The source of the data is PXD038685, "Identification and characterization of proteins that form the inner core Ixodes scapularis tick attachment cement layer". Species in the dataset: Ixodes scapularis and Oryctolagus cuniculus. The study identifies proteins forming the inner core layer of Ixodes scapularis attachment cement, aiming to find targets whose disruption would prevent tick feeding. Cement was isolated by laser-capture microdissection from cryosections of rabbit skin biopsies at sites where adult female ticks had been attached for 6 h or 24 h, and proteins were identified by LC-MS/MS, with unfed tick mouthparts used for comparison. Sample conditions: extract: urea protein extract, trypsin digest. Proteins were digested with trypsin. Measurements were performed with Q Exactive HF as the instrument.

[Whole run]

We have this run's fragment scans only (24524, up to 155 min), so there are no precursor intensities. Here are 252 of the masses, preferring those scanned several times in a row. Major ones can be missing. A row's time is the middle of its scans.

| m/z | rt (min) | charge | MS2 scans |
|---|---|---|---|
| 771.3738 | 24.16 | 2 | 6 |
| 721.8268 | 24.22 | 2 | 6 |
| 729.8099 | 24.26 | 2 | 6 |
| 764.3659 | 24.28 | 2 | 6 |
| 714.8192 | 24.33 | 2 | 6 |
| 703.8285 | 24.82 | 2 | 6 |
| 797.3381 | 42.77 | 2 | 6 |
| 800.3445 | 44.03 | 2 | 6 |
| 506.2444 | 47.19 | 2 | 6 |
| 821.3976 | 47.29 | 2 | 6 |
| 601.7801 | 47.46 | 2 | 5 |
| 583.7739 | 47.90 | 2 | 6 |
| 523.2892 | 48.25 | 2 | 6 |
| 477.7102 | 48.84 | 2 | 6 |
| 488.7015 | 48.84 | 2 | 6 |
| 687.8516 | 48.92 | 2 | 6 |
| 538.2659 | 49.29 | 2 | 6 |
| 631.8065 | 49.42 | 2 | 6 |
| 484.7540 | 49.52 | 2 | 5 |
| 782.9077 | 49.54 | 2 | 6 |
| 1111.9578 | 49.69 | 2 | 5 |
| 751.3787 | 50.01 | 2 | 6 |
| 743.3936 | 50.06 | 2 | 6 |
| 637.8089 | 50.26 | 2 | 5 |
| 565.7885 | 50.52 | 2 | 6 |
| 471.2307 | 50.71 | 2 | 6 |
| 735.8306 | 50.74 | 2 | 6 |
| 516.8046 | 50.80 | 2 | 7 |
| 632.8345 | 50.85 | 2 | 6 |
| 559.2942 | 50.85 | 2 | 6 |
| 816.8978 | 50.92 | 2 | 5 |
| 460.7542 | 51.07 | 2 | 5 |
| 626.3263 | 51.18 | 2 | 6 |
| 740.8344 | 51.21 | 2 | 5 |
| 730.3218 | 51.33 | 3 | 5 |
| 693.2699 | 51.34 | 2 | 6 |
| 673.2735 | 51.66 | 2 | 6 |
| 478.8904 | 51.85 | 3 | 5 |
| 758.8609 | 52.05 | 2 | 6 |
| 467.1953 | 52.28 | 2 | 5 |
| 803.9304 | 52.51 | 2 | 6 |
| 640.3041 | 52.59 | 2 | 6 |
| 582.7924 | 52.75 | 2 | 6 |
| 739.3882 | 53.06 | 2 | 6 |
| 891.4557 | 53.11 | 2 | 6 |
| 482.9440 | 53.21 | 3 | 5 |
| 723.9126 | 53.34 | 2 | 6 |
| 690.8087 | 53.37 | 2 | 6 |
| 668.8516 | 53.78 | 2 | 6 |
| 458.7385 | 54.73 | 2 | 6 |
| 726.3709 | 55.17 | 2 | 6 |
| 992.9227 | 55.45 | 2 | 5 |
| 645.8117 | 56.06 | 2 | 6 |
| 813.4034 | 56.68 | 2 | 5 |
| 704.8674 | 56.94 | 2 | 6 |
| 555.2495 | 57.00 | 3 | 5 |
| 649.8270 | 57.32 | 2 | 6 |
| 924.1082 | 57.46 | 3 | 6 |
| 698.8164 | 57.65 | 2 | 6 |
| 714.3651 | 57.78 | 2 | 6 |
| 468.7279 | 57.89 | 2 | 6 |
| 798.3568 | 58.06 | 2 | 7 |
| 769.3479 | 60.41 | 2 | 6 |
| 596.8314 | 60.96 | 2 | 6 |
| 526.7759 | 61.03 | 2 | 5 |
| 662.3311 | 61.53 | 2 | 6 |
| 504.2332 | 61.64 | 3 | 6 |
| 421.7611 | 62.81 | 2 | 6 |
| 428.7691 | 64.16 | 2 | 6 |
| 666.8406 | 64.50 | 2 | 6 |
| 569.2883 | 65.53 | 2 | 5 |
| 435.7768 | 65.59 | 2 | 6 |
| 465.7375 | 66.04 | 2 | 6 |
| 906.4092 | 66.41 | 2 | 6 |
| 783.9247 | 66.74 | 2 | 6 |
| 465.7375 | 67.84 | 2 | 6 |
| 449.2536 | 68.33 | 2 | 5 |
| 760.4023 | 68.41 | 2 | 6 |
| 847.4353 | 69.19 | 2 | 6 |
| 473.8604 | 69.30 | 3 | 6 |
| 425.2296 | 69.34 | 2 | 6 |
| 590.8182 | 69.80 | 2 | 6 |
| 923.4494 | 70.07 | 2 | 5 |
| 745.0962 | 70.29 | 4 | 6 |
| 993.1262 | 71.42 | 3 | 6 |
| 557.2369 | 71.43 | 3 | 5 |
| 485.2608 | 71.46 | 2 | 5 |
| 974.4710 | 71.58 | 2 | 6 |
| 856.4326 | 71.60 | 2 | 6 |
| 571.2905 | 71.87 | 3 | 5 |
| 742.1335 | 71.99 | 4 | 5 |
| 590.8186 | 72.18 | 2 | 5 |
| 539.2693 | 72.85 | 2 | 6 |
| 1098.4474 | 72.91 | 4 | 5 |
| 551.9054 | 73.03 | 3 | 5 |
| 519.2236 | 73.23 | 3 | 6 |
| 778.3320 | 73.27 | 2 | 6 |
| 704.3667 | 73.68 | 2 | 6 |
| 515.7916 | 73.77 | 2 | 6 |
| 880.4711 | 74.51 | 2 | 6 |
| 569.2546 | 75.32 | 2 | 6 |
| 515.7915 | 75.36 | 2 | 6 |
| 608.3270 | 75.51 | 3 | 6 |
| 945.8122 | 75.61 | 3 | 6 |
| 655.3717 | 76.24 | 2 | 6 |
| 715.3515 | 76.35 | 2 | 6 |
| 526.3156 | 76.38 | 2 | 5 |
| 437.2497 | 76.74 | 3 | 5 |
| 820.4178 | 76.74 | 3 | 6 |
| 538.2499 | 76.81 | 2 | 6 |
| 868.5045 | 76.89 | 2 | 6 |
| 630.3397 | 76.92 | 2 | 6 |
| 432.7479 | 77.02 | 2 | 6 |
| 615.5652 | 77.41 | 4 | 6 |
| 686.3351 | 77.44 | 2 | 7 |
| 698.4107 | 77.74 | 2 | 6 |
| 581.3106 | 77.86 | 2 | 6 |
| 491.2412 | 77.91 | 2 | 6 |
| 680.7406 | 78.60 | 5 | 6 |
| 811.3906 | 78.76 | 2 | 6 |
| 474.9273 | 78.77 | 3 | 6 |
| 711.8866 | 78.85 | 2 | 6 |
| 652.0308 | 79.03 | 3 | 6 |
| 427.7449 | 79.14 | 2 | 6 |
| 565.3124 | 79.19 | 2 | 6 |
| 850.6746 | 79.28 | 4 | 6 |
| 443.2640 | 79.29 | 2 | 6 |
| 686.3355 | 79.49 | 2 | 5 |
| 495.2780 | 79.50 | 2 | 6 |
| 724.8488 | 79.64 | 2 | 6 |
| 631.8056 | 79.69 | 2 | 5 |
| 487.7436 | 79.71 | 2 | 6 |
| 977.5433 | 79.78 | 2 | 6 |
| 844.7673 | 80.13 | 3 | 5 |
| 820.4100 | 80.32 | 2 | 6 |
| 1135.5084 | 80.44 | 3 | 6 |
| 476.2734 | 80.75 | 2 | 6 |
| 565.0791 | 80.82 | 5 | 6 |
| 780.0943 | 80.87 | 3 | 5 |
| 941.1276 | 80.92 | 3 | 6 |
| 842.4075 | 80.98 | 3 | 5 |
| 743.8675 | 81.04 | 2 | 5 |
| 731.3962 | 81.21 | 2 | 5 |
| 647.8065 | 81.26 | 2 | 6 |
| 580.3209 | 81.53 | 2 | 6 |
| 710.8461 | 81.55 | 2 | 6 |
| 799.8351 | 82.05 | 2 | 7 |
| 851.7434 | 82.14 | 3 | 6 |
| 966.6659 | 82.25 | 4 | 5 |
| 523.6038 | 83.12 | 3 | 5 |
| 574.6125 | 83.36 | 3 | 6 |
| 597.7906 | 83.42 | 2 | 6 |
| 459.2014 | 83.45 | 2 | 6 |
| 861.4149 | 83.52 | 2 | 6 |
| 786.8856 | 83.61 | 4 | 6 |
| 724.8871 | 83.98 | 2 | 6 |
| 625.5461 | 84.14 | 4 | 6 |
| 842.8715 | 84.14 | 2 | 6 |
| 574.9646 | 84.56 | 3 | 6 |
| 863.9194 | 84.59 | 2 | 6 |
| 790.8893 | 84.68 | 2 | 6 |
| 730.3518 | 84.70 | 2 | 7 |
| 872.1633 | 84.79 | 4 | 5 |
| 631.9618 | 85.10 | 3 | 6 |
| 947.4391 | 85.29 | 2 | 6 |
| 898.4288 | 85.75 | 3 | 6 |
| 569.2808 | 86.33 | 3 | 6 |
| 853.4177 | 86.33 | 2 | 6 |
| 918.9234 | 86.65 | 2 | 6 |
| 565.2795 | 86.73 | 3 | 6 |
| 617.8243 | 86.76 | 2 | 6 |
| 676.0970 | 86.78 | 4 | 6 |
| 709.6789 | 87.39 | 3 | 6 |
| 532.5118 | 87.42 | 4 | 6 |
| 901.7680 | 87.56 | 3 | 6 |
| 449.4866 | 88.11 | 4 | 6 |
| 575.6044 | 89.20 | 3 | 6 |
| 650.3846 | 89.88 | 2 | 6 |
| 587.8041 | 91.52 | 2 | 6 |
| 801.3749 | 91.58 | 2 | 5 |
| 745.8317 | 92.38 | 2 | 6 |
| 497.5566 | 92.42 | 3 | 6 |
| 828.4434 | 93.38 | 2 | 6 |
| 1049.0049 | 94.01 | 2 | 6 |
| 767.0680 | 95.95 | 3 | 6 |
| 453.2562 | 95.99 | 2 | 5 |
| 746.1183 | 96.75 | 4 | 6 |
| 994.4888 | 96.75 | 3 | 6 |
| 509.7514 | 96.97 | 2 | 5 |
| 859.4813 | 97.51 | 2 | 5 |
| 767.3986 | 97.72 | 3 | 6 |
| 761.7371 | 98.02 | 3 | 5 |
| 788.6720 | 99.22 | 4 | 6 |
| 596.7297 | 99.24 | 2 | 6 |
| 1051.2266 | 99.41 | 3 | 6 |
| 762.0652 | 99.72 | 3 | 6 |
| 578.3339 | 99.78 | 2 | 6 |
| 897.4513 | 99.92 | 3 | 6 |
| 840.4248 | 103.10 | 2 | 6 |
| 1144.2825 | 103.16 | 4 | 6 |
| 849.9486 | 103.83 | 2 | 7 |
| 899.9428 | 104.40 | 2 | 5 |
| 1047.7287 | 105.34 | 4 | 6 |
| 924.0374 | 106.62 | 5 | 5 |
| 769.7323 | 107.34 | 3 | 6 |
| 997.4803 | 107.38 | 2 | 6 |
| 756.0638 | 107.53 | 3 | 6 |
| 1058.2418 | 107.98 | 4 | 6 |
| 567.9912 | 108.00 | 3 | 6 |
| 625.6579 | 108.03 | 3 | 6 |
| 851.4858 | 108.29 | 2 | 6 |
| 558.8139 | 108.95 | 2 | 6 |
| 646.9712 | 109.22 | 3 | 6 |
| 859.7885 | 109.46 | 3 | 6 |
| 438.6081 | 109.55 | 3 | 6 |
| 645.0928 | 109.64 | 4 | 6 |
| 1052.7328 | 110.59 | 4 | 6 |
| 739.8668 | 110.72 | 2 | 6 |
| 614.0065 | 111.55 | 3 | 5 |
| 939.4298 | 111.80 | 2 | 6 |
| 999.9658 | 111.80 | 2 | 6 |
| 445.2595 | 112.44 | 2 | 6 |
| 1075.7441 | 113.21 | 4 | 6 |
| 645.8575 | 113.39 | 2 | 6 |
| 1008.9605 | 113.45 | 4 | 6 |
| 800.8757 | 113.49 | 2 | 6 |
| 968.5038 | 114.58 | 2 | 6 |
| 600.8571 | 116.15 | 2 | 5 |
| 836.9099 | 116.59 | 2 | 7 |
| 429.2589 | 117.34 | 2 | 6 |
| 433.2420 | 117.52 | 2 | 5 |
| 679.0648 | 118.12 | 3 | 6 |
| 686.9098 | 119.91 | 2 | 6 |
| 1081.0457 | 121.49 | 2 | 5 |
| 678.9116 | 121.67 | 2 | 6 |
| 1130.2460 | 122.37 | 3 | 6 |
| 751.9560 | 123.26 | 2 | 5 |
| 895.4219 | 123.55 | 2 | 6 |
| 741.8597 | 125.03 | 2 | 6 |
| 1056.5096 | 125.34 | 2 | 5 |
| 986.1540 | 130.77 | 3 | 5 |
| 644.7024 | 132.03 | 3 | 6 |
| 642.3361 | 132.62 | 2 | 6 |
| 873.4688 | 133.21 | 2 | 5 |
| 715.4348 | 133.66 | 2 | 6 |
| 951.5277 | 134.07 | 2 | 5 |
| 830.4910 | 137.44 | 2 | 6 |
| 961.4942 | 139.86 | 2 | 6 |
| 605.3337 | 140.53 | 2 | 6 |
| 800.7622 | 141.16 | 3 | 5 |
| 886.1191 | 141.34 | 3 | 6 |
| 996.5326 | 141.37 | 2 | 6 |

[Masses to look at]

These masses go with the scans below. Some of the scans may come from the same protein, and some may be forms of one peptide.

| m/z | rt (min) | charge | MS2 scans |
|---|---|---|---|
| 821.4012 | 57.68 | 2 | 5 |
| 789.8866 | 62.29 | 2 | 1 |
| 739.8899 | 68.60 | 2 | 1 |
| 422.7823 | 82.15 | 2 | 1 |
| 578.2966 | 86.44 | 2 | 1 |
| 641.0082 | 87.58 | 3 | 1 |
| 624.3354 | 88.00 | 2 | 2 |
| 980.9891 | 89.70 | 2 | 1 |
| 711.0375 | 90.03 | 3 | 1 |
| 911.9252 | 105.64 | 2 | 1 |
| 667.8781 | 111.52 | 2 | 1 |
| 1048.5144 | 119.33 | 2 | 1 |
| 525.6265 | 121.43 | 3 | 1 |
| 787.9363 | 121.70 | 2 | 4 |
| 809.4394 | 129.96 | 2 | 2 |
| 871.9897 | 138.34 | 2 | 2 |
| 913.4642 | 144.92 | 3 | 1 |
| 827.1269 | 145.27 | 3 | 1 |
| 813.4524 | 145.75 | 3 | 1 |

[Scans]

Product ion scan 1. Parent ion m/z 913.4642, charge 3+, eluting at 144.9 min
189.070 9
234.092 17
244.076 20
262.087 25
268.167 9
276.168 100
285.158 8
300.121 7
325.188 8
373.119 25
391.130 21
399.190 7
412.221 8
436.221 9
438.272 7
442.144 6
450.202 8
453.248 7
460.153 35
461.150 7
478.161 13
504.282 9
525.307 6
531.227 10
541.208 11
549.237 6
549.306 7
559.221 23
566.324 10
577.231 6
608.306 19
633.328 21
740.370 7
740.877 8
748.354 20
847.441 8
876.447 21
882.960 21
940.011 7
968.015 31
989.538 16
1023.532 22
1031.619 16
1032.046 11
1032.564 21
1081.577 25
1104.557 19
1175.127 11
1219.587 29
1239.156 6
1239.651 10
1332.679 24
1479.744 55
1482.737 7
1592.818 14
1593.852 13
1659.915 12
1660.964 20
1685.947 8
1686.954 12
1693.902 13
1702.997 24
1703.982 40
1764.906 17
Peptide call: C(+57.02)TESVVQGIATIFLDDIKDEIDTR
P(correct): 99%
Other contenders: none
From: Secreted protein, putative (IscW_ISCW023162, B7QH76)
Matched peaks: 234.09: a2, 244.08: b2-18, 262.09: b2, 276.17: y2, 285.16: VQG internal, 373.12: b3-18, 391.13: b3, 460.15: b4-18, 478.16: b4, 504.28: y4, 549.24: a5, 559.22: b5-18, 577.23: b5, 633.33: y5, 740.37: y12^2, 740.88: y12^2 iso1, 748.35: y6, 847.44: y14^2, 876.45: y7, 882.96: y15^2, 968.02: y17^2, 989.54: y8, 1023.53: y18-17^2, 1032.05: y18^2, 1081.58: y19^2, 1104.56: y9, 1219.59: y10, 1239.16: y22^2, 1239.65: y22^2 iso1, 1332.68: y11, 1479.74: y12, 1592.82: y13, 1764.91: y15

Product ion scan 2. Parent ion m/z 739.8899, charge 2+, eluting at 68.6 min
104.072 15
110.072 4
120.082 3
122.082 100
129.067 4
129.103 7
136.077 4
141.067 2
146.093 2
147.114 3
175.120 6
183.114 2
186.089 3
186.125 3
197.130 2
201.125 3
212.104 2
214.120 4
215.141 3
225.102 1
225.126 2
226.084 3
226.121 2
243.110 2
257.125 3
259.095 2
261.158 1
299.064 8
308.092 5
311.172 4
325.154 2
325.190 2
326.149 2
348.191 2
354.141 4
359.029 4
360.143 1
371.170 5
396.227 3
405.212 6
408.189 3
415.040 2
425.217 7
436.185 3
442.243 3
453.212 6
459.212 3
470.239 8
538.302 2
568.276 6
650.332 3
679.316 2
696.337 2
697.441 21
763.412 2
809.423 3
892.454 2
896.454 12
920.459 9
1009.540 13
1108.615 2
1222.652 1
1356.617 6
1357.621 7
Peptide call: AGQNVISLQYGSNK
P(correct): 99%
Other contenders: none
From: Transgelin (8036235, B7Q5L2)
Matched peaks: 129.07: b2, 129.10: y1-18, 136.08: imm Y, 147.11: y1, 257.13: b3, 261.16: y2, 348.19: y3, 354.14: b4-17, 371.17: b4, 405.21: y4, 436.19: QYGS internal, 442.24: a5, 453.21: b5-17, 470.24: b5, 568.28: y5, 679.32: y6-17, 696.34: y6, 809.42: y7, 896.45: y8, 1009.54: y9, 1108.62: y10, 1222.65: y11

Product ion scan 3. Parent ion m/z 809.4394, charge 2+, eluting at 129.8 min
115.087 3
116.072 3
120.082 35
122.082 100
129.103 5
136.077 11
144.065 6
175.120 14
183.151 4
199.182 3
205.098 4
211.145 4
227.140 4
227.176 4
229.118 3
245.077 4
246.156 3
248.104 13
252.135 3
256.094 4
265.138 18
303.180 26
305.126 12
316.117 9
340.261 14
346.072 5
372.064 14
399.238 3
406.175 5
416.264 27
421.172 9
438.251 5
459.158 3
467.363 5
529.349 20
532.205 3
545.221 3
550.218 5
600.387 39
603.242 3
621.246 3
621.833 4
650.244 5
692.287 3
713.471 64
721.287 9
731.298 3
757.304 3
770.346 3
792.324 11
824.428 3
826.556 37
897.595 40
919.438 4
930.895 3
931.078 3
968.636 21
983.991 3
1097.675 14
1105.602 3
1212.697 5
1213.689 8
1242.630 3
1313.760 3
Peptide call: (+43.01)-GFGTDEAAIIAILGAR
P(correct): 90%
Other contenders: none
From: Annexin (A0A4D5S1V7)
Matched peaks: 120.08: imm F, 175.12: y1, 199.18: II-28 internal, 205.10: FG internal, 227.18: II internal, 245.08: DE internal, 246.16: y2, 248.10: b2, 303.18: y3, 305.13: b3, 316.12: DEA internal, 399.24: y4-17, 406.18: b4, 416.26: y4, 421.17: FGTD internal, 529.35: y5, 600.39: y6, 650.24: b6, 713.47: y7, 721.29: b7, 792.32: b8, 826.56: y8, 897.60: y9, 968.64: y10, 1097.68: y11, 1212.70: y12, 1313.76: y13

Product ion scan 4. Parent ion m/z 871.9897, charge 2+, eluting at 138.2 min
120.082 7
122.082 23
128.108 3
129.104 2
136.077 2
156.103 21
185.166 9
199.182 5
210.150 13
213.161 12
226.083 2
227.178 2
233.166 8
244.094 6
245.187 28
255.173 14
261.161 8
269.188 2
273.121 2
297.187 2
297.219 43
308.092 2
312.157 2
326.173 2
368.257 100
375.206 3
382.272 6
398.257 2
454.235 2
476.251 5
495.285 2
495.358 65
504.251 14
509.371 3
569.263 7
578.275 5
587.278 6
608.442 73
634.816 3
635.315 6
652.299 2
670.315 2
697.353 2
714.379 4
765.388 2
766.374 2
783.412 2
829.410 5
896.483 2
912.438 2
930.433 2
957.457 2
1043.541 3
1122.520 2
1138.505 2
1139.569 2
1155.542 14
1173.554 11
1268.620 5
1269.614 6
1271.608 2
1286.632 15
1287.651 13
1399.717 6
Peptide call: LFNEPLDQDTLLVLL
P(correct): 99%
Other contenders: none
From: Putative serine proteinase inhibitor (A0A4D5RGN0)
Matched peaks: 120.08: imm F, 227.18: y2-18, 233.17: a2, 245.19: y2, 261.16: b2, 326.17: PLD internal, 375.21: b3, 454.24: NEPL internal, 476.25: a4, 504.25: b4, 569.26: PLDQD internal, 697.35: b6-17, 714.38: b6, 829.41: b7, 957.46: b8, 1155.54: b10-18, 1173.55: b10, 1268.62: b11-18, 1269.61: b11-17, 1286.63: b11, 1399.72: b12

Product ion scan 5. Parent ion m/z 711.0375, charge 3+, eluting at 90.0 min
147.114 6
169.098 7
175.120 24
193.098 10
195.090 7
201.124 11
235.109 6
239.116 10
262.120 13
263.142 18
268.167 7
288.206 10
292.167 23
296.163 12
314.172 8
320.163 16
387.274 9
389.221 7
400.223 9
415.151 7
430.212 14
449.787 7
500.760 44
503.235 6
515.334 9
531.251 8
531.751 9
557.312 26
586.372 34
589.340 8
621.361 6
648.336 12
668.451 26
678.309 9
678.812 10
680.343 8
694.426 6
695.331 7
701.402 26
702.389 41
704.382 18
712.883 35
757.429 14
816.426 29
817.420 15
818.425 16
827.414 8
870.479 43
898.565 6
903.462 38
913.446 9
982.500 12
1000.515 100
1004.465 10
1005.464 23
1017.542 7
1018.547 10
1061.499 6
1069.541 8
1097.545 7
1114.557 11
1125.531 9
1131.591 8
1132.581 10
Peptide call: (+42.01)-ASIKPYPAFNPSDDAQVLR
P(correct): 99%
Other contenders: none
From: Annexin (A0A4D5S1V7)
Matched peaks: 169.10: PA internal, 175.12: y1, 201.12: SI internal, 262.12: FN internal, 288.21: y2, 296.16: b3-18, 314.17: b3, 387.27: y3, 389.22: KPY internal, 400.22: b7^2, 415.15: PSDD internal, 430.21: PAFN internal, 500.76: y9^2, 515.33: y4, 586.37: y5, 701.40: y6, 702.39: b6, 816.43: y7, 870.48: b8, 903.46: y8, 913.45: b17-18^2, 982.50: y9-18, 1000.52: y9, 1017.54: b9, 1114.56: y10, 1131.59: b10

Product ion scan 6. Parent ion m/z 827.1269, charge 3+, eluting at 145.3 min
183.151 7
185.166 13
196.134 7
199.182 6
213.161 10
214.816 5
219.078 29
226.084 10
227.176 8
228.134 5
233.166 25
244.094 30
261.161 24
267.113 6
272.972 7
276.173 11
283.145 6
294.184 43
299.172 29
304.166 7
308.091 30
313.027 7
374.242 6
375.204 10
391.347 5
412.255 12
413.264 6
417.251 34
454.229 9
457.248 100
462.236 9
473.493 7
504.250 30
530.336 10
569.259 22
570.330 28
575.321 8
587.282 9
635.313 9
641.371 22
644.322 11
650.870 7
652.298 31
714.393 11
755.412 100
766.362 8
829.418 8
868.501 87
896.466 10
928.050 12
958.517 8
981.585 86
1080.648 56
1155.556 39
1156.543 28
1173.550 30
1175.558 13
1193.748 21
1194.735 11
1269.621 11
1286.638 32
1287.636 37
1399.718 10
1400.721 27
Compared with scan 4, this peptide measures about 736.39 Da heavier. Shared peaks include scan 4's b2, b3, b4, b6, b7, b10, b11 and b12. Moved by the same mass: that scan's y2 to 981.59 (y8 here).
Peptide call: LFNEPLDQDTLLVLLNAIYFK
P(correct): 99%
Other contenders: none
From: Putative serine proteinase inhibitor (A0A4D5RGN0)
Matched peaks: 185.17: LV-28 internal, 199.18: LL-28 internal, 213.16: LV internal, 226.08: NE-18 internal, 227.18: LL internal, 233.17: a2, 244.09: NE internal, 261.16: b2, 276.17: y2-18, 294.18: y2, 299.17: LNA internal, 375.20: b3, 457.25: y3, 462.24: NAIY internal, 504.25: b4, 569.26: PLDQD internal, 570.33: y4, 641.37: y5, 714.39: b6, 755.41: y6, 829.42: b7, 868.50: y7, 981.59: y8, 1080.65: y9, 1155.56: b10-18, 1156.54: b10-17, 1173.55: b10, 1193.75: y10, 1269.62: b11-17, 1286.64: b11, 1287.64: b11 iso1, 1399.72: b12

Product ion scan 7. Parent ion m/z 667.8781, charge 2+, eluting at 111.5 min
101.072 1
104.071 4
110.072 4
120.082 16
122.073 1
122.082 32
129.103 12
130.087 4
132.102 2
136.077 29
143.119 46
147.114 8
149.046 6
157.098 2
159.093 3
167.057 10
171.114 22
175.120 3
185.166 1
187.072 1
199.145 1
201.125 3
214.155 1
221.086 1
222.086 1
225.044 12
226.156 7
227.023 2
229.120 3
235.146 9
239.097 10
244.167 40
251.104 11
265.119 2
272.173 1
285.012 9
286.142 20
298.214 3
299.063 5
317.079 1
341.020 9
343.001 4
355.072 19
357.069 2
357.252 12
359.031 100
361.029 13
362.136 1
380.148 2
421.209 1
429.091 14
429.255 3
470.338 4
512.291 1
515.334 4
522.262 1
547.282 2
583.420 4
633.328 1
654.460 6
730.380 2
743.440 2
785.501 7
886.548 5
Peptide call: GLDYTMAILLPK
P(correct): 99%
Other contenders: none
From: Putative serine proteinase inhibitor (A0A4D5RGN0)
Matched peaks: 129.10: y1-18, 130.09: y1-17, 136.08: imm Y, 143.12: a2, 147.11: y1, 171.11: b2, 226.16: y2-18, 244.17: y2, 286.14: b3, 298.21: AIL internal, 357.25: y3, 362.14: DYT-18 internal, 380.15: DYT internal, 429.26: MAIL internal, 470.34: y4, 583.42: y5, 654.46: y6, 785.50: y7, 886.55: y8

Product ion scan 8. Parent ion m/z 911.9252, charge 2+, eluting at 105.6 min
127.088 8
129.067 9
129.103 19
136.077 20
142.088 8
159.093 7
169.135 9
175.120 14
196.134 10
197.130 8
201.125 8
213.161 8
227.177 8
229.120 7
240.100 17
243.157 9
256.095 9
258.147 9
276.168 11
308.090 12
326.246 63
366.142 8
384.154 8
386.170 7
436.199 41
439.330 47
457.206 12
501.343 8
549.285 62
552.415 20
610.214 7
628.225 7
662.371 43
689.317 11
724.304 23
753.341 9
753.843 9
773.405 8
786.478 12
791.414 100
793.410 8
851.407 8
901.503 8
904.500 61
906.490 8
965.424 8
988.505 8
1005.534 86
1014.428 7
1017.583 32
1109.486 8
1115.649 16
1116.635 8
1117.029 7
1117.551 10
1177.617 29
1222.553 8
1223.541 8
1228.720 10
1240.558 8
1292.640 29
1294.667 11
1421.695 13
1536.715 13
Peptide call: GAGTDEDC(+57.02)LIEILC(+57.02)TR
P(correct): 99%
Other contenders: none
From: Annexin (A0A4D5S1V7)
Matched peaks: 129.07: b2, 175.12: y1, 227.18: LI internal, 276.17: y2, 384.15: b5-18, 436.20: y3, 549.29: y4, 628.23: b7-18, 662.37: y5, 773.41: y6-18, 791.41: y6, 904.50: y7, 1014.43: b10-18, 1017.58: y8, 1177.62: y9, 1292.64: y10, 1421.70: y11, 1536.72: y12

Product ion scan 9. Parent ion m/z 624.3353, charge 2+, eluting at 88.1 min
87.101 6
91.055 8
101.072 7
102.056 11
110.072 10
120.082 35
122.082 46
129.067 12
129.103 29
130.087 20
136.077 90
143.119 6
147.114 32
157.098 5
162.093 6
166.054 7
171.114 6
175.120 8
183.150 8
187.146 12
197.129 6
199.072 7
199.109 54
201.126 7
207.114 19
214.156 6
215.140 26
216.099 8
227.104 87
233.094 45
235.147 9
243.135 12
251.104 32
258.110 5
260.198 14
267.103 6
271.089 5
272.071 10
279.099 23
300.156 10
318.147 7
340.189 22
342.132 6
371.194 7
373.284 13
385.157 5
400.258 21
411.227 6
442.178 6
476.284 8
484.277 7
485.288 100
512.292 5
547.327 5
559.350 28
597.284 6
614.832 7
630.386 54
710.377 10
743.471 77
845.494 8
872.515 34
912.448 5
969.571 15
Peptide call: YDPELAGELLK
P(correct): 99%
Other contenders: none
From: Transgelin (8036235, B7Q5L2)
Matched peaks: 101.07: AG-28 internal, 102.06: imm E, 129.07: AG internal, 129.10: y1-18, 130.09: y1-17, 136.08: imm Y, 147.11: y1, 199.11: PE-28 internal, 215.14: EL-28 internal, 227.10: PE internal, 243.14: EL internal, 251.10: a2, 258.11: AGE internal, 260.20: y2, 279.10: b2, 300.16: GEL internal, 340.19: PEL internal, 342.13: DPE internal, 371.19: ELAG internal, 373.28: y3, 411.23: PELA internal, 476.28: y9-18^2, 485.29: y9^2, 559.35: y5, 630.39: y6, 743.47: y7, 872.52: y8, 969.57: y9

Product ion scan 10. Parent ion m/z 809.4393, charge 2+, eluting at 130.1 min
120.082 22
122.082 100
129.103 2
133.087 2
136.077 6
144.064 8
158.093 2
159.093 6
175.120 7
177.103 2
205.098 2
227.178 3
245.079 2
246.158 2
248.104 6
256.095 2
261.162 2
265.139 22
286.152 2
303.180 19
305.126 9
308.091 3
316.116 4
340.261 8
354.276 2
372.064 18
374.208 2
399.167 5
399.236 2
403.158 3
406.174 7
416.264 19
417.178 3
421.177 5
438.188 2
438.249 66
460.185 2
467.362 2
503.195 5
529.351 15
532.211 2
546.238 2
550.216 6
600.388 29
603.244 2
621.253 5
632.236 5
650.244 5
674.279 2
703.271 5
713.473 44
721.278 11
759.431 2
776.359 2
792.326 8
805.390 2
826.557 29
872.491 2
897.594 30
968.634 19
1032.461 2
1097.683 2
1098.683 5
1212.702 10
Same precursor as scan 3 and at about the same time. Recurring here: scan 3's y5, y6, y7, y8, y9, y10, y11 and y12.
Peptide call: (+43.01)-GFGTDEAAIIAILGAR
P(correct): 85%
Other contenders: none
From: Annexin (A0A4D5S1V7)
Matched peaks: 120.08: imm F, 158.09: y1-17, 175.12: y1, 177.10: FG-28 internal, 205.10: FG internal, 227.18: II internal, 245.08: DE internal, 246.16: y2, 248.10: b2, 286.15: y3-17, 303.18: y3, 305.13: b3, 316.12: DEA internal, 399.24: y4-17, 406.17: b4, 416.26: y4, 421.18: FGTD internal, 503.20: b5-18, 529.35: y5, 600.39: y6, 632.24: b6-18, 650.24: b6, 703.27: b7-18, 713.47: y7, 721.28: b7, 759.43: y15^2, 792.33: b8, 826.56: y8, 897.59: y9, 968.63: y10, 1097.68: y11, 1212.70: y12

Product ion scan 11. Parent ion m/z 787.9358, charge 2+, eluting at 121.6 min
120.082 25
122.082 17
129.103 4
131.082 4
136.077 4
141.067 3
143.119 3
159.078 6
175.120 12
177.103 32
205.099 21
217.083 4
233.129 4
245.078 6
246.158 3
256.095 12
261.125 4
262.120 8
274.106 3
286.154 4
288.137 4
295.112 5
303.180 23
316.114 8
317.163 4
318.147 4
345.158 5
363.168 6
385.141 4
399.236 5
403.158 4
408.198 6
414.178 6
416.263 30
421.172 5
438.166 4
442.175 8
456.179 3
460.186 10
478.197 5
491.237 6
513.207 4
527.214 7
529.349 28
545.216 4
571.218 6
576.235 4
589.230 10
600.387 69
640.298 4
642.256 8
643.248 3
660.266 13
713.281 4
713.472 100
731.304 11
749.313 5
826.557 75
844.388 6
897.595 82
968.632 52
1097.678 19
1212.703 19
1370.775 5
Relative to scan 10, the neutral mass is about 43.01 Da lighter. The peaks in common include that scan's y5, y6, y7, y8, y9, y10, y11 and y12. Moved by the same mass: that scan's b2 to 205.10, b3 to 262.12, b4 to 363.17, b8 to 749.31.
Peptide call: GFGTDEAAIIAILGAR
P(correct): 99%
Other contenders: none
From: Annexin (A0A4D5S1V7)
Matched peaks: 120.08: imm F, 131.08: GT-28 internal, 141.07: GT-18 internal, 159.08: GT internal, 175.12: y1, 177.10: a2, 205.10: b2, 217.08: TD internal, 245.08: DE internal, 246.16: y2, 256.10: GTD-18 internal, 262.12: b3, 274.11: GTD internal, 286.15: y3-17, 303.18: y3, 316.11: DEA internal, 345.16: b4-18, 363.17: b4, 399.24: y4-17, 416.26: y4, 421.17: FGTD internal, 460.19: b5-18, 478.20: b5, 529.35: y5, 589.23: b6-18, 600.39: y6, 660.27: b7-18, 713.47: y7, 731.30: b8-18, 749.31: b8, 826.56: y8, 844.39: b9-18, 897.60: y9, 968.63: y10, 1097.68: y11, 1212.70: y12, 1370.78: y14

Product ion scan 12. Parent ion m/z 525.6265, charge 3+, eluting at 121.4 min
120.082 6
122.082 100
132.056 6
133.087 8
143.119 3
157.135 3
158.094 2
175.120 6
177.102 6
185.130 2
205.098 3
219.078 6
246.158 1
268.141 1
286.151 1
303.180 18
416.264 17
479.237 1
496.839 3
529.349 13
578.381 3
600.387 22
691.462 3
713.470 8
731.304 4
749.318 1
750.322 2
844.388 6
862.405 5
Same neutral mass as scan 11, at another charge and at about the same time. The peaks in common include that scan's b8, y1, y2, y3, y4, y5, y6 and y7.
Peptide call: GFGTDEAAIIAILGAR
P(correct): 99%
Other contenders: none
From: Annexin (A0A4D5S1V7)
Matched peaks: 120.08: imm F, 157.14: AI-28 internal, 158.09: y1-17, 175.12: y1, 177.10: a2, 185.13: AI internal, 205.10: b2, 246.16: y2, 286.15: y3-17, 303.18: y3, 416.26: y4, 529.35: y5, 600.39: y6, 713.47: y7, 731.30: b8-18, 749.32: b8, 844.39: b9-18, 862.41: b9

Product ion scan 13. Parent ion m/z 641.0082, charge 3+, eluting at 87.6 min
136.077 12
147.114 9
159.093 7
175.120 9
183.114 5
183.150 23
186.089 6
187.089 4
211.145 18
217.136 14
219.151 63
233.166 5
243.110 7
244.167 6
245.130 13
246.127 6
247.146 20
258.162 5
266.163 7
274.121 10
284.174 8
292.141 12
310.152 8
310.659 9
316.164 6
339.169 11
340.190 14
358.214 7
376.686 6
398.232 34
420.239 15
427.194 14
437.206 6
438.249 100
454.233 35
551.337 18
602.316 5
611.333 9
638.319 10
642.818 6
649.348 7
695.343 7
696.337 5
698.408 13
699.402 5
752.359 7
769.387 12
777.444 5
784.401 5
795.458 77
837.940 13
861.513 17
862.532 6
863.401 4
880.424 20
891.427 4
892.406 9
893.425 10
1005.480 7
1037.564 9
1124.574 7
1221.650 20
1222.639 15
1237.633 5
Peptide call: VFPLENPSGGQPFLPGHK
P(correct): 99%
Other contenders: none
From: Uncharacterized protein (8036643, B7Q6K2)
Matched peaks: 147.11: y1, 183.15: PL-28 internal, 186.09: GQ internal, 211.15: PL internal, 217.14: FP-28 internal, 219.15: a2, 243.11: GGQ internal, 245.13: FP internal, 247.15: b2, 266.16: y2-18, 284.17: y2, 292.14: PGH internal, 340.19: PLE internal, 358.21: FPL internal, 398.23: y7^2, 420.24: y4-18, 427.19: PSGGQ internal, 438.25: y4, 454.23: PLEN internal, 551.34: y5, 602.32: y12-18^2, 611.33: y12^2, 638.32: PLENPS internal, 649.35: PFLPGH internal, 698.41: y6, 795.46: y7, 837.94: y16^2, 1037.56: y10, 1221.65: y12

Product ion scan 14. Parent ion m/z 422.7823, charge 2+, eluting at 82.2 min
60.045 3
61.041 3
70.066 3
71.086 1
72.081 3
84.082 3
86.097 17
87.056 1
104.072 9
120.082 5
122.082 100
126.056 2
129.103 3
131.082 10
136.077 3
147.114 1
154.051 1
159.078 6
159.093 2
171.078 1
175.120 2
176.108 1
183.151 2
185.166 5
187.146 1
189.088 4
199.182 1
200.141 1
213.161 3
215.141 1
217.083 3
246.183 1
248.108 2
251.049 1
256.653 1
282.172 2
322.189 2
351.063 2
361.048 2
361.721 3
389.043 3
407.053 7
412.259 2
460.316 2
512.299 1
Peptide call: SALLTIVK
P(correct): 98%
Other contenders: none
From: Annexin (A0A4D5S1V7)
Matched peaks: 60.05: a1, 72.08: imm V, 84.08: imm K-17, 86.10: imm L/I, 129.10: y1-18, 131.08: a2, 147.11: y1, 159.08: b2, 246.18: y2, 460.32: y4

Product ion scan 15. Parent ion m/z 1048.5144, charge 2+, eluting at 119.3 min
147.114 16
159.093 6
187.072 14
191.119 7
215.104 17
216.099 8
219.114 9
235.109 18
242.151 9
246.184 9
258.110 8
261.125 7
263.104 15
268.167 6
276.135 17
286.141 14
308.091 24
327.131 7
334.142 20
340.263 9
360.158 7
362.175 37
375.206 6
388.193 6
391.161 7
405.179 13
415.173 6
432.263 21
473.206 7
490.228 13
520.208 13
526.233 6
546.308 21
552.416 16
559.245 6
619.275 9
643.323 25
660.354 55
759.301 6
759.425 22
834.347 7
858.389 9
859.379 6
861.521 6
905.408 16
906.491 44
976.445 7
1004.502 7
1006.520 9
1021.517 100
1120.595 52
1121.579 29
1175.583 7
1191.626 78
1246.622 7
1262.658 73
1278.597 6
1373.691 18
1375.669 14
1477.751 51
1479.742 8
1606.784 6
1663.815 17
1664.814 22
Peptide call: VDFAGESQAAVDFVNNWVK
P(correct): 99%
Other contenders: none
From: a variant or close relative of Putative serine proteinase inhibitor (A0A4D5RGN0)
Matched peaks: 147.11: y1, 159.09: imm W, 187.07: GE internal, 191.12: FA-28 internal, 215.10: b2, 216.10: SQ internal, 219.11: FA internal, 235.11: DF-28 internal, 242.15: AAV internal, 246.18: y2, 258.11: AGE internal, 263.10: DF internal, 276.14: FAG internal, 286.14: AVD internal, 334.14: DFA internal, 362.18: b3, 391.16: DFAG internal, 405.18: FAGE internal, 415.17: NNW internal, 432.26: y3, 490.23: b5, 546.31: y4, 619.28: b6, 643.32: y5-17, 660.35: y5, 759.43: y6, 905.41: b9, 906.49: y7, 976.45: b10, 1004.50: y8-17, 1021.52: y8, 1120.60: y9, 1191.63: y10, 1262.66: y11, 1373.69: y12-17, 1477.75: y13, 1606.78: y14, 1663.82: y15, 1664.81: y15 iso1

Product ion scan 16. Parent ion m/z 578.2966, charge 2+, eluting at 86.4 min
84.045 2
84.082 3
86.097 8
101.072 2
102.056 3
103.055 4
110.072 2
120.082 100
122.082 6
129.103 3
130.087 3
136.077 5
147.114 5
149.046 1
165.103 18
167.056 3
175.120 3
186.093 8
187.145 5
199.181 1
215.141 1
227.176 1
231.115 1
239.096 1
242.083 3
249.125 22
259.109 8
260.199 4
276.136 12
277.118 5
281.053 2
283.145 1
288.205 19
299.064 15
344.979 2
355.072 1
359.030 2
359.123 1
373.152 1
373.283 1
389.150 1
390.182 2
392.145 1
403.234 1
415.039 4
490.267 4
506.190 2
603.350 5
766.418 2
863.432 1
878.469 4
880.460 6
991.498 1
Peptide call: FQNYLSDLR
P(correct): 99%
Other contenders: none
From: Putative serine proteinase inhibitor (A0A4D5RGN0)
Matched peaks: 84.05: imm Q-17, 86.10: imm L/I, 101.07: imm Q, 120.08: imm F, 136.08: imm Y, 175.12: y1, 259.11: b2-17, 276.14: b2, 288.21: y2, 373.15: b3-17, 390.18: b3, 403.23: y3, 490.27: y4, 603.35: y5, 766.42: y6, 863.43: y7-17, 880.46: y7, 991.50: y8-17

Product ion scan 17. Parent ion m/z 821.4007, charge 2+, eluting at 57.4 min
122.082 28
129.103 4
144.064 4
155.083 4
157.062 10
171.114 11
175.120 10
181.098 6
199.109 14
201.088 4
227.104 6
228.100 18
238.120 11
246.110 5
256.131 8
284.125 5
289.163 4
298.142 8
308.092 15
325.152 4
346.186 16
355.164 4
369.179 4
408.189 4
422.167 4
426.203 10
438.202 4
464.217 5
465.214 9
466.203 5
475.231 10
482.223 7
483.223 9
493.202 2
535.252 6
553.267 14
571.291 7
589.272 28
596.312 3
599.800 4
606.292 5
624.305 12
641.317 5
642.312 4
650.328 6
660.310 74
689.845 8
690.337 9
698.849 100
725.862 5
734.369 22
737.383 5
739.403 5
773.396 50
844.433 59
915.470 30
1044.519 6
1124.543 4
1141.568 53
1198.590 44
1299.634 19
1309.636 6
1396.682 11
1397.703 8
Peptide call: not identified

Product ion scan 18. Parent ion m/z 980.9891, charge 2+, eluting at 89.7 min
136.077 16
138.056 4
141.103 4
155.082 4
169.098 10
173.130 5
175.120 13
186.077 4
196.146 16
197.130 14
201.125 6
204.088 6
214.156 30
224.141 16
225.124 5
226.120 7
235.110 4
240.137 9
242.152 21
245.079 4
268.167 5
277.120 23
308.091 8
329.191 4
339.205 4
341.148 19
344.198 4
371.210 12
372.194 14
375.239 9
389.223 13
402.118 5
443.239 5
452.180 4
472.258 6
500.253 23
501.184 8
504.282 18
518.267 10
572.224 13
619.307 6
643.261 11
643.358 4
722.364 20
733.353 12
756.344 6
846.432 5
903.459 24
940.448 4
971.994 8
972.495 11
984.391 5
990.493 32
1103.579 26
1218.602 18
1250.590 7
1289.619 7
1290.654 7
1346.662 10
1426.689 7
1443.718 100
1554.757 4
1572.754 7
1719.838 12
Peptide call: QIFEPGADLSGINDESLR
P(correct): 99%
Other contenders: none
From: Putative serine proteinase inhibitor (A0A4D5RGN0)
Matched peaks: 155.08: PG internal, 173.13: LS-28 internal, 175.12: y1, 201.13: LS internal, 214.16: a2, 224.14: b2-18, 225.12: b2-17, 226.12: PGA internal, 242.15: b2, 245.08: DE internal, 277.12: FE internal, 341.15: PGAD internal, 371.21: b3-18, 372.19: b3-17, 375.24: y3, 389.22: b3, 500.25: b4-18, 504.28: y4, 518.27: b4, 619.31: y5, 722.36: y14^2, 733.35: y6, 846.43: y7, 903.46: y8, 971.99: precursor-18^2, 972.50: precursor-18^2 iso1, 990.49: y9, 1103.58: y10, 1218.60: y11, 1346.66: y13, 1426.69: y14-17, 1443.72: y14, 1554.76: y15-18, 1572.75: y15, 1719.84: y16

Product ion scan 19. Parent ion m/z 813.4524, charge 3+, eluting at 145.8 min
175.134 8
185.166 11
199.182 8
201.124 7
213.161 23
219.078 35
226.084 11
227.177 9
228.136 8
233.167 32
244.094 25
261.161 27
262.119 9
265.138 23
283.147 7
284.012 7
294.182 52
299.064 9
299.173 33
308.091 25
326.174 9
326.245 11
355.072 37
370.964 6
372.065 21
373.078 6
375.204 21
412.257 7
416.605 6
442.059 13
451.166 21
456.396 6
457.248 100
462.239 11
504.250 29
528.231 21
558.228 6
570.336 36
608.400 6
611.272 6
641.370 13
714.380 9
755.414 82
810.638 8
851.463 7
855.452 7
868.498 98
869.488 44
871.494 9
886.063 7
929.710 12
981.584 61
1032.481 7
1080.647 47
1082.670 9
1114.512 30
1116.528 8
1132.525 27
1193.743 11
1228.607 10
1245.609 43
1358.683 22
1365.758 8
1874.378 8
Peptide call: LFNEPLDSDTLLVLLNAIYFK
P(correct): 99%
Other contenders: none
From: a variant or close relative of Putative serine proteinase inhibitor (A0A4D5RGN0)
Matched peaks: 185.17: LV-28 internal, 199.18: LL-28 internal, 213.16: LV internal, 226.08: NE-18 internal, 227.18: LL internal, 228.14: LN internal, 233.17: a2, 244.09: NE internal, 261.16: b2, 262.12: FN internal, 294.18: y2, 299.17: LNA internal, 326.17: PLD internal, 326.25: LLV internal, 375.20: b3, 412.26: LLNA internal, 457.25: y3, 462.24: NAIY internal, 504.25: b4, 528.23: PLDSD internal, 570.34: y4, 641.37: y5, 714.38: b6, 755.41: y6, 851.46: y7-17, 868.50: y7, 981.58: y8, 1080.65: y9, 1114.51: b10-18, 1132.53: b10, 1193.74: y10, 1245.61: b11, 1358.68: b12

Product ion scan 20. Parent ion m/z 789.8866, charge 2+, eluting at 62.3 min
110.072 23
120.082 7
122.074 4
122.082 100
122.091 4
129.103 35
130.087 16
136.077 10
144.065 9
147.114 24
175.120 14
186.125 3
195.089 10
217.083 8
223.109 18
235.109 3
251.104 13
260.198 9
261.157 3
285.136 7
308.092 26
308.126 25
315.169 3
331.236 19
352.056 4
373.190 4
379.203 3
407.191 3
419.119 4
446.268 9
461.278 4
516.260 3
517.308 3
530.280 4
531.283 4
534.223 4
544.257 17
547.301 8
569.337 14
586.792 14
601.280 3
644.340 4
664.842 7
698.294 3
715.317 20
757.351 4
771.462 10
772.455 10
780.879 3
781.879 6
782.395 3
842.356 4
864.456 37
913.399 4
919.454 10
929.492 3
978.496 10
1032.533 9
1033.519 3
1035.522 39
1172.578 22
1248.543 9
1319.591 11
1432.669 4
Peptide call: SYGVHGNPSYADALK
P(correct): 99%
Other contenders: none
From: Uncharacterized protein (8036643, B7Q6K2)
Matched peaks: 110.07: imm H, 129.10: y1-18, 130.09: y1-17, 136.08: imm Y, 147.11: y1, 195.09: HG internal, 223.11: a2, 235.11: YA internal, 251.10: b2, 260.20: y2, 308.13: b3, 331.24: y3, 379.20: a4, 407.19: b4, 446.27: y4, 516.26: a5, 517.31: y5, 534.22: PSYAD internal, 544.26: b5, 586.79: y11^2, 601.28: b6, 664.84: y13^2, 698.29: b7-17, 715.32: b7, 780.88: precursor-18^2, 864.46: y8, 978.50: y9, 1035.52: y10, 1172.58: y11, 1248.54: b12, 1319.59: b13, 1432.67: b14

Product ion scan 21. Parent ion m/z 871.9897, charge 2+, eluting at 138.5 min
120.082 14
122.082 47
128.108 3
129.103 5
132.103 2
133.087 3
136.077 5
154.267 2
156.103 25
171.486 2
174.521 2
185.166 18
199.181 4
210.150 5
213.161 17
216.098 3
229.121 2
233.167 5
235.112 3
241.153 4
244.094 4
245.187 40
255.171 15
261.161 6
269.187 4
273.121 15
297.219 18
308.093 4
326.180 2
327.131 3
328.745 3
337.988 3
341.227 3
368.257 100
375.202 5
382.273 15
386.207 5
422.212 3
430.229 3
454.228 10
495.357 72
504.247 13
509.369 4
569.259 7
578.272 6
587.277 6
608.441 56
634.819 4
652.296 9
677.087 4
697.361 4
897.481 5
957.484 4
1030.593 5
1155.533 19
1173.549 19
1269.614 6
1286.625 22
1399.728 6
Same precursor as scan 4 and at about the same time. The peaks in common include that scan's b2, b3, b4, b10, b11, b12 and y2.
Peptide call: LFNEPLDQDTLLVLL
P(correct): 99%
Other contenders: none
From: Putative serine proteinase inhibitor (A0A4D5RGN0)
Matched peaks: 120.08: imm F, 132.10: y1, 233.17: a2, 245.19: y2, 261.16: b2, 375.20: b3, 504.25: b4, 569.26: PLDQD internal, 697.36: b6-17, 957.48: b8, 1155.53: b10-18, 1173.55: b10, 1269.61: b11-17, 1286.63: b11, 1399.73: b12

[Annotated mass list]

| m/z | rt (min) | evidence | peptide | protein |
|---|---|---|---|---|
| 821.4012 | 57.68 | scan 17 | unassigned | - |
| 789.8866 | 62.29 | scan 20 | SYGVHGNPSYADALK | Uncharacterized protein (B7Q6K2) |
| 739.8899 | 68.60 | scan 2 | AGQNVISLQYGSNK | Transgelin (B7Q5L2) |
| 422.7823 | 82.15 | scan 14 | SALLTIVK | Annexin (A0A4D5S1V7) |
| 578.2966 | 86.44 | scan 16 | FQNYLSDLR | Putative serine proteinase inhibitor (A0A4D5RGN0) |
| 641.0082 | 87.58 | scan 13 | VFPLENPSGGQPFLPGHK | Uncharacterized protein (B7Q6K2) |
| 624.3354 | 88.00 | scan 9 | YDPELAGELLK | Transgelin (B7Q5L2) |
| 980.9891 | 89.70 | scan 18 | QIFEPGADLSGINDESLR | Putative serine proteinase inhibitor (A0A4D5RGN0) |
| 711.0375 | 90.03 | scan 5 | (+42.01)-ASIKPYPAFNPSDDAQVLR | Annexin (A0A4D5S1V7) |
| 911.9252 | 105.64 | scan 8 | GAGTDEDC(+57.02)LIEILC(+57.02)TR | Annexin (A0A4D5S1V7) |
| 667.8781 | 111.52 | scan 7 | GLDYTMAILLPK | Putative serine proteinase inhibitor (A0A4D5RGN0) |
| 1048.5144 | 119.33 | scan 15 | VDFAGESQAAVDFVNNWVK | a variant or close relative of Putative serine proteinase inhibitor (A0A4D5RGN0) |
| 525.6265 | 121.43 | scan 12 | GFGTDEAAIIAILGAR | Annexin (A0A4D5S1V7) |
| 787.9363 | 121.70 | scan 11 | GFGTDEAAIIAILGAR | Annexin (A0A4D5S1V7) |
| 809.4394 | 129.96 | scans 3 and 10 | (+43.01)-GFGTDEAAIIAILGAR | Annexin (A0A4D5S1V7) |
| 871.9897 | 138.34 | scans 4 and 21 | LFNEPLDQDTLLVLL | Putative serine proteinase inhibitor (A0A4D5RGN0) |
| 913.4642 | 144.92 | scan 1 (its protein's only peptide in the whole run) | C(+57.02)TESVVQGIATIFLDDIKDEIDTR | Secreted protein, putative (B7QH76) (rests on one peptide) |
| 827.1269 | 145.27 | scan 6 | LFNEPLDQDTLLVLLNAIYFK | Putative serine proteinase inhibitor (A0A4D5RGN0) |
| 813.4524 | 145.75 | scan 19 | LFNEPLDSDTLLVLLNAIYFK | a variant or close relative of Putative serine proteinase inhibitor (A0A4D5RGN0) |

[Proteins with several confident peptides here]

- Scans 2 and 9: 2 peptides of Transgelin (8036235, B7Q5L2). These scans cover residues 23-33 and 162-175 of its 190 residues.
- Scans 3, 5, 8, 10, 11, 12 and 14: 4 peptides of Annexin (A0A4D5S1V7). These scans cover residues 2-20, 25-40, 97-112 and 230-237 of its 314 residues.
- Scans 4, 6, 7, 15, 16, 18, 19 and 21: 7 peptides of Putative serine proteinase inhibitor (A0A4D5RGN0) or of its close relatives.
- Scans 13 and 20: 2 peptides of Uncharacterized protein (8036643, B7Q6K2). These scans cover residues 186-203 and 290-304 of its 309 residues.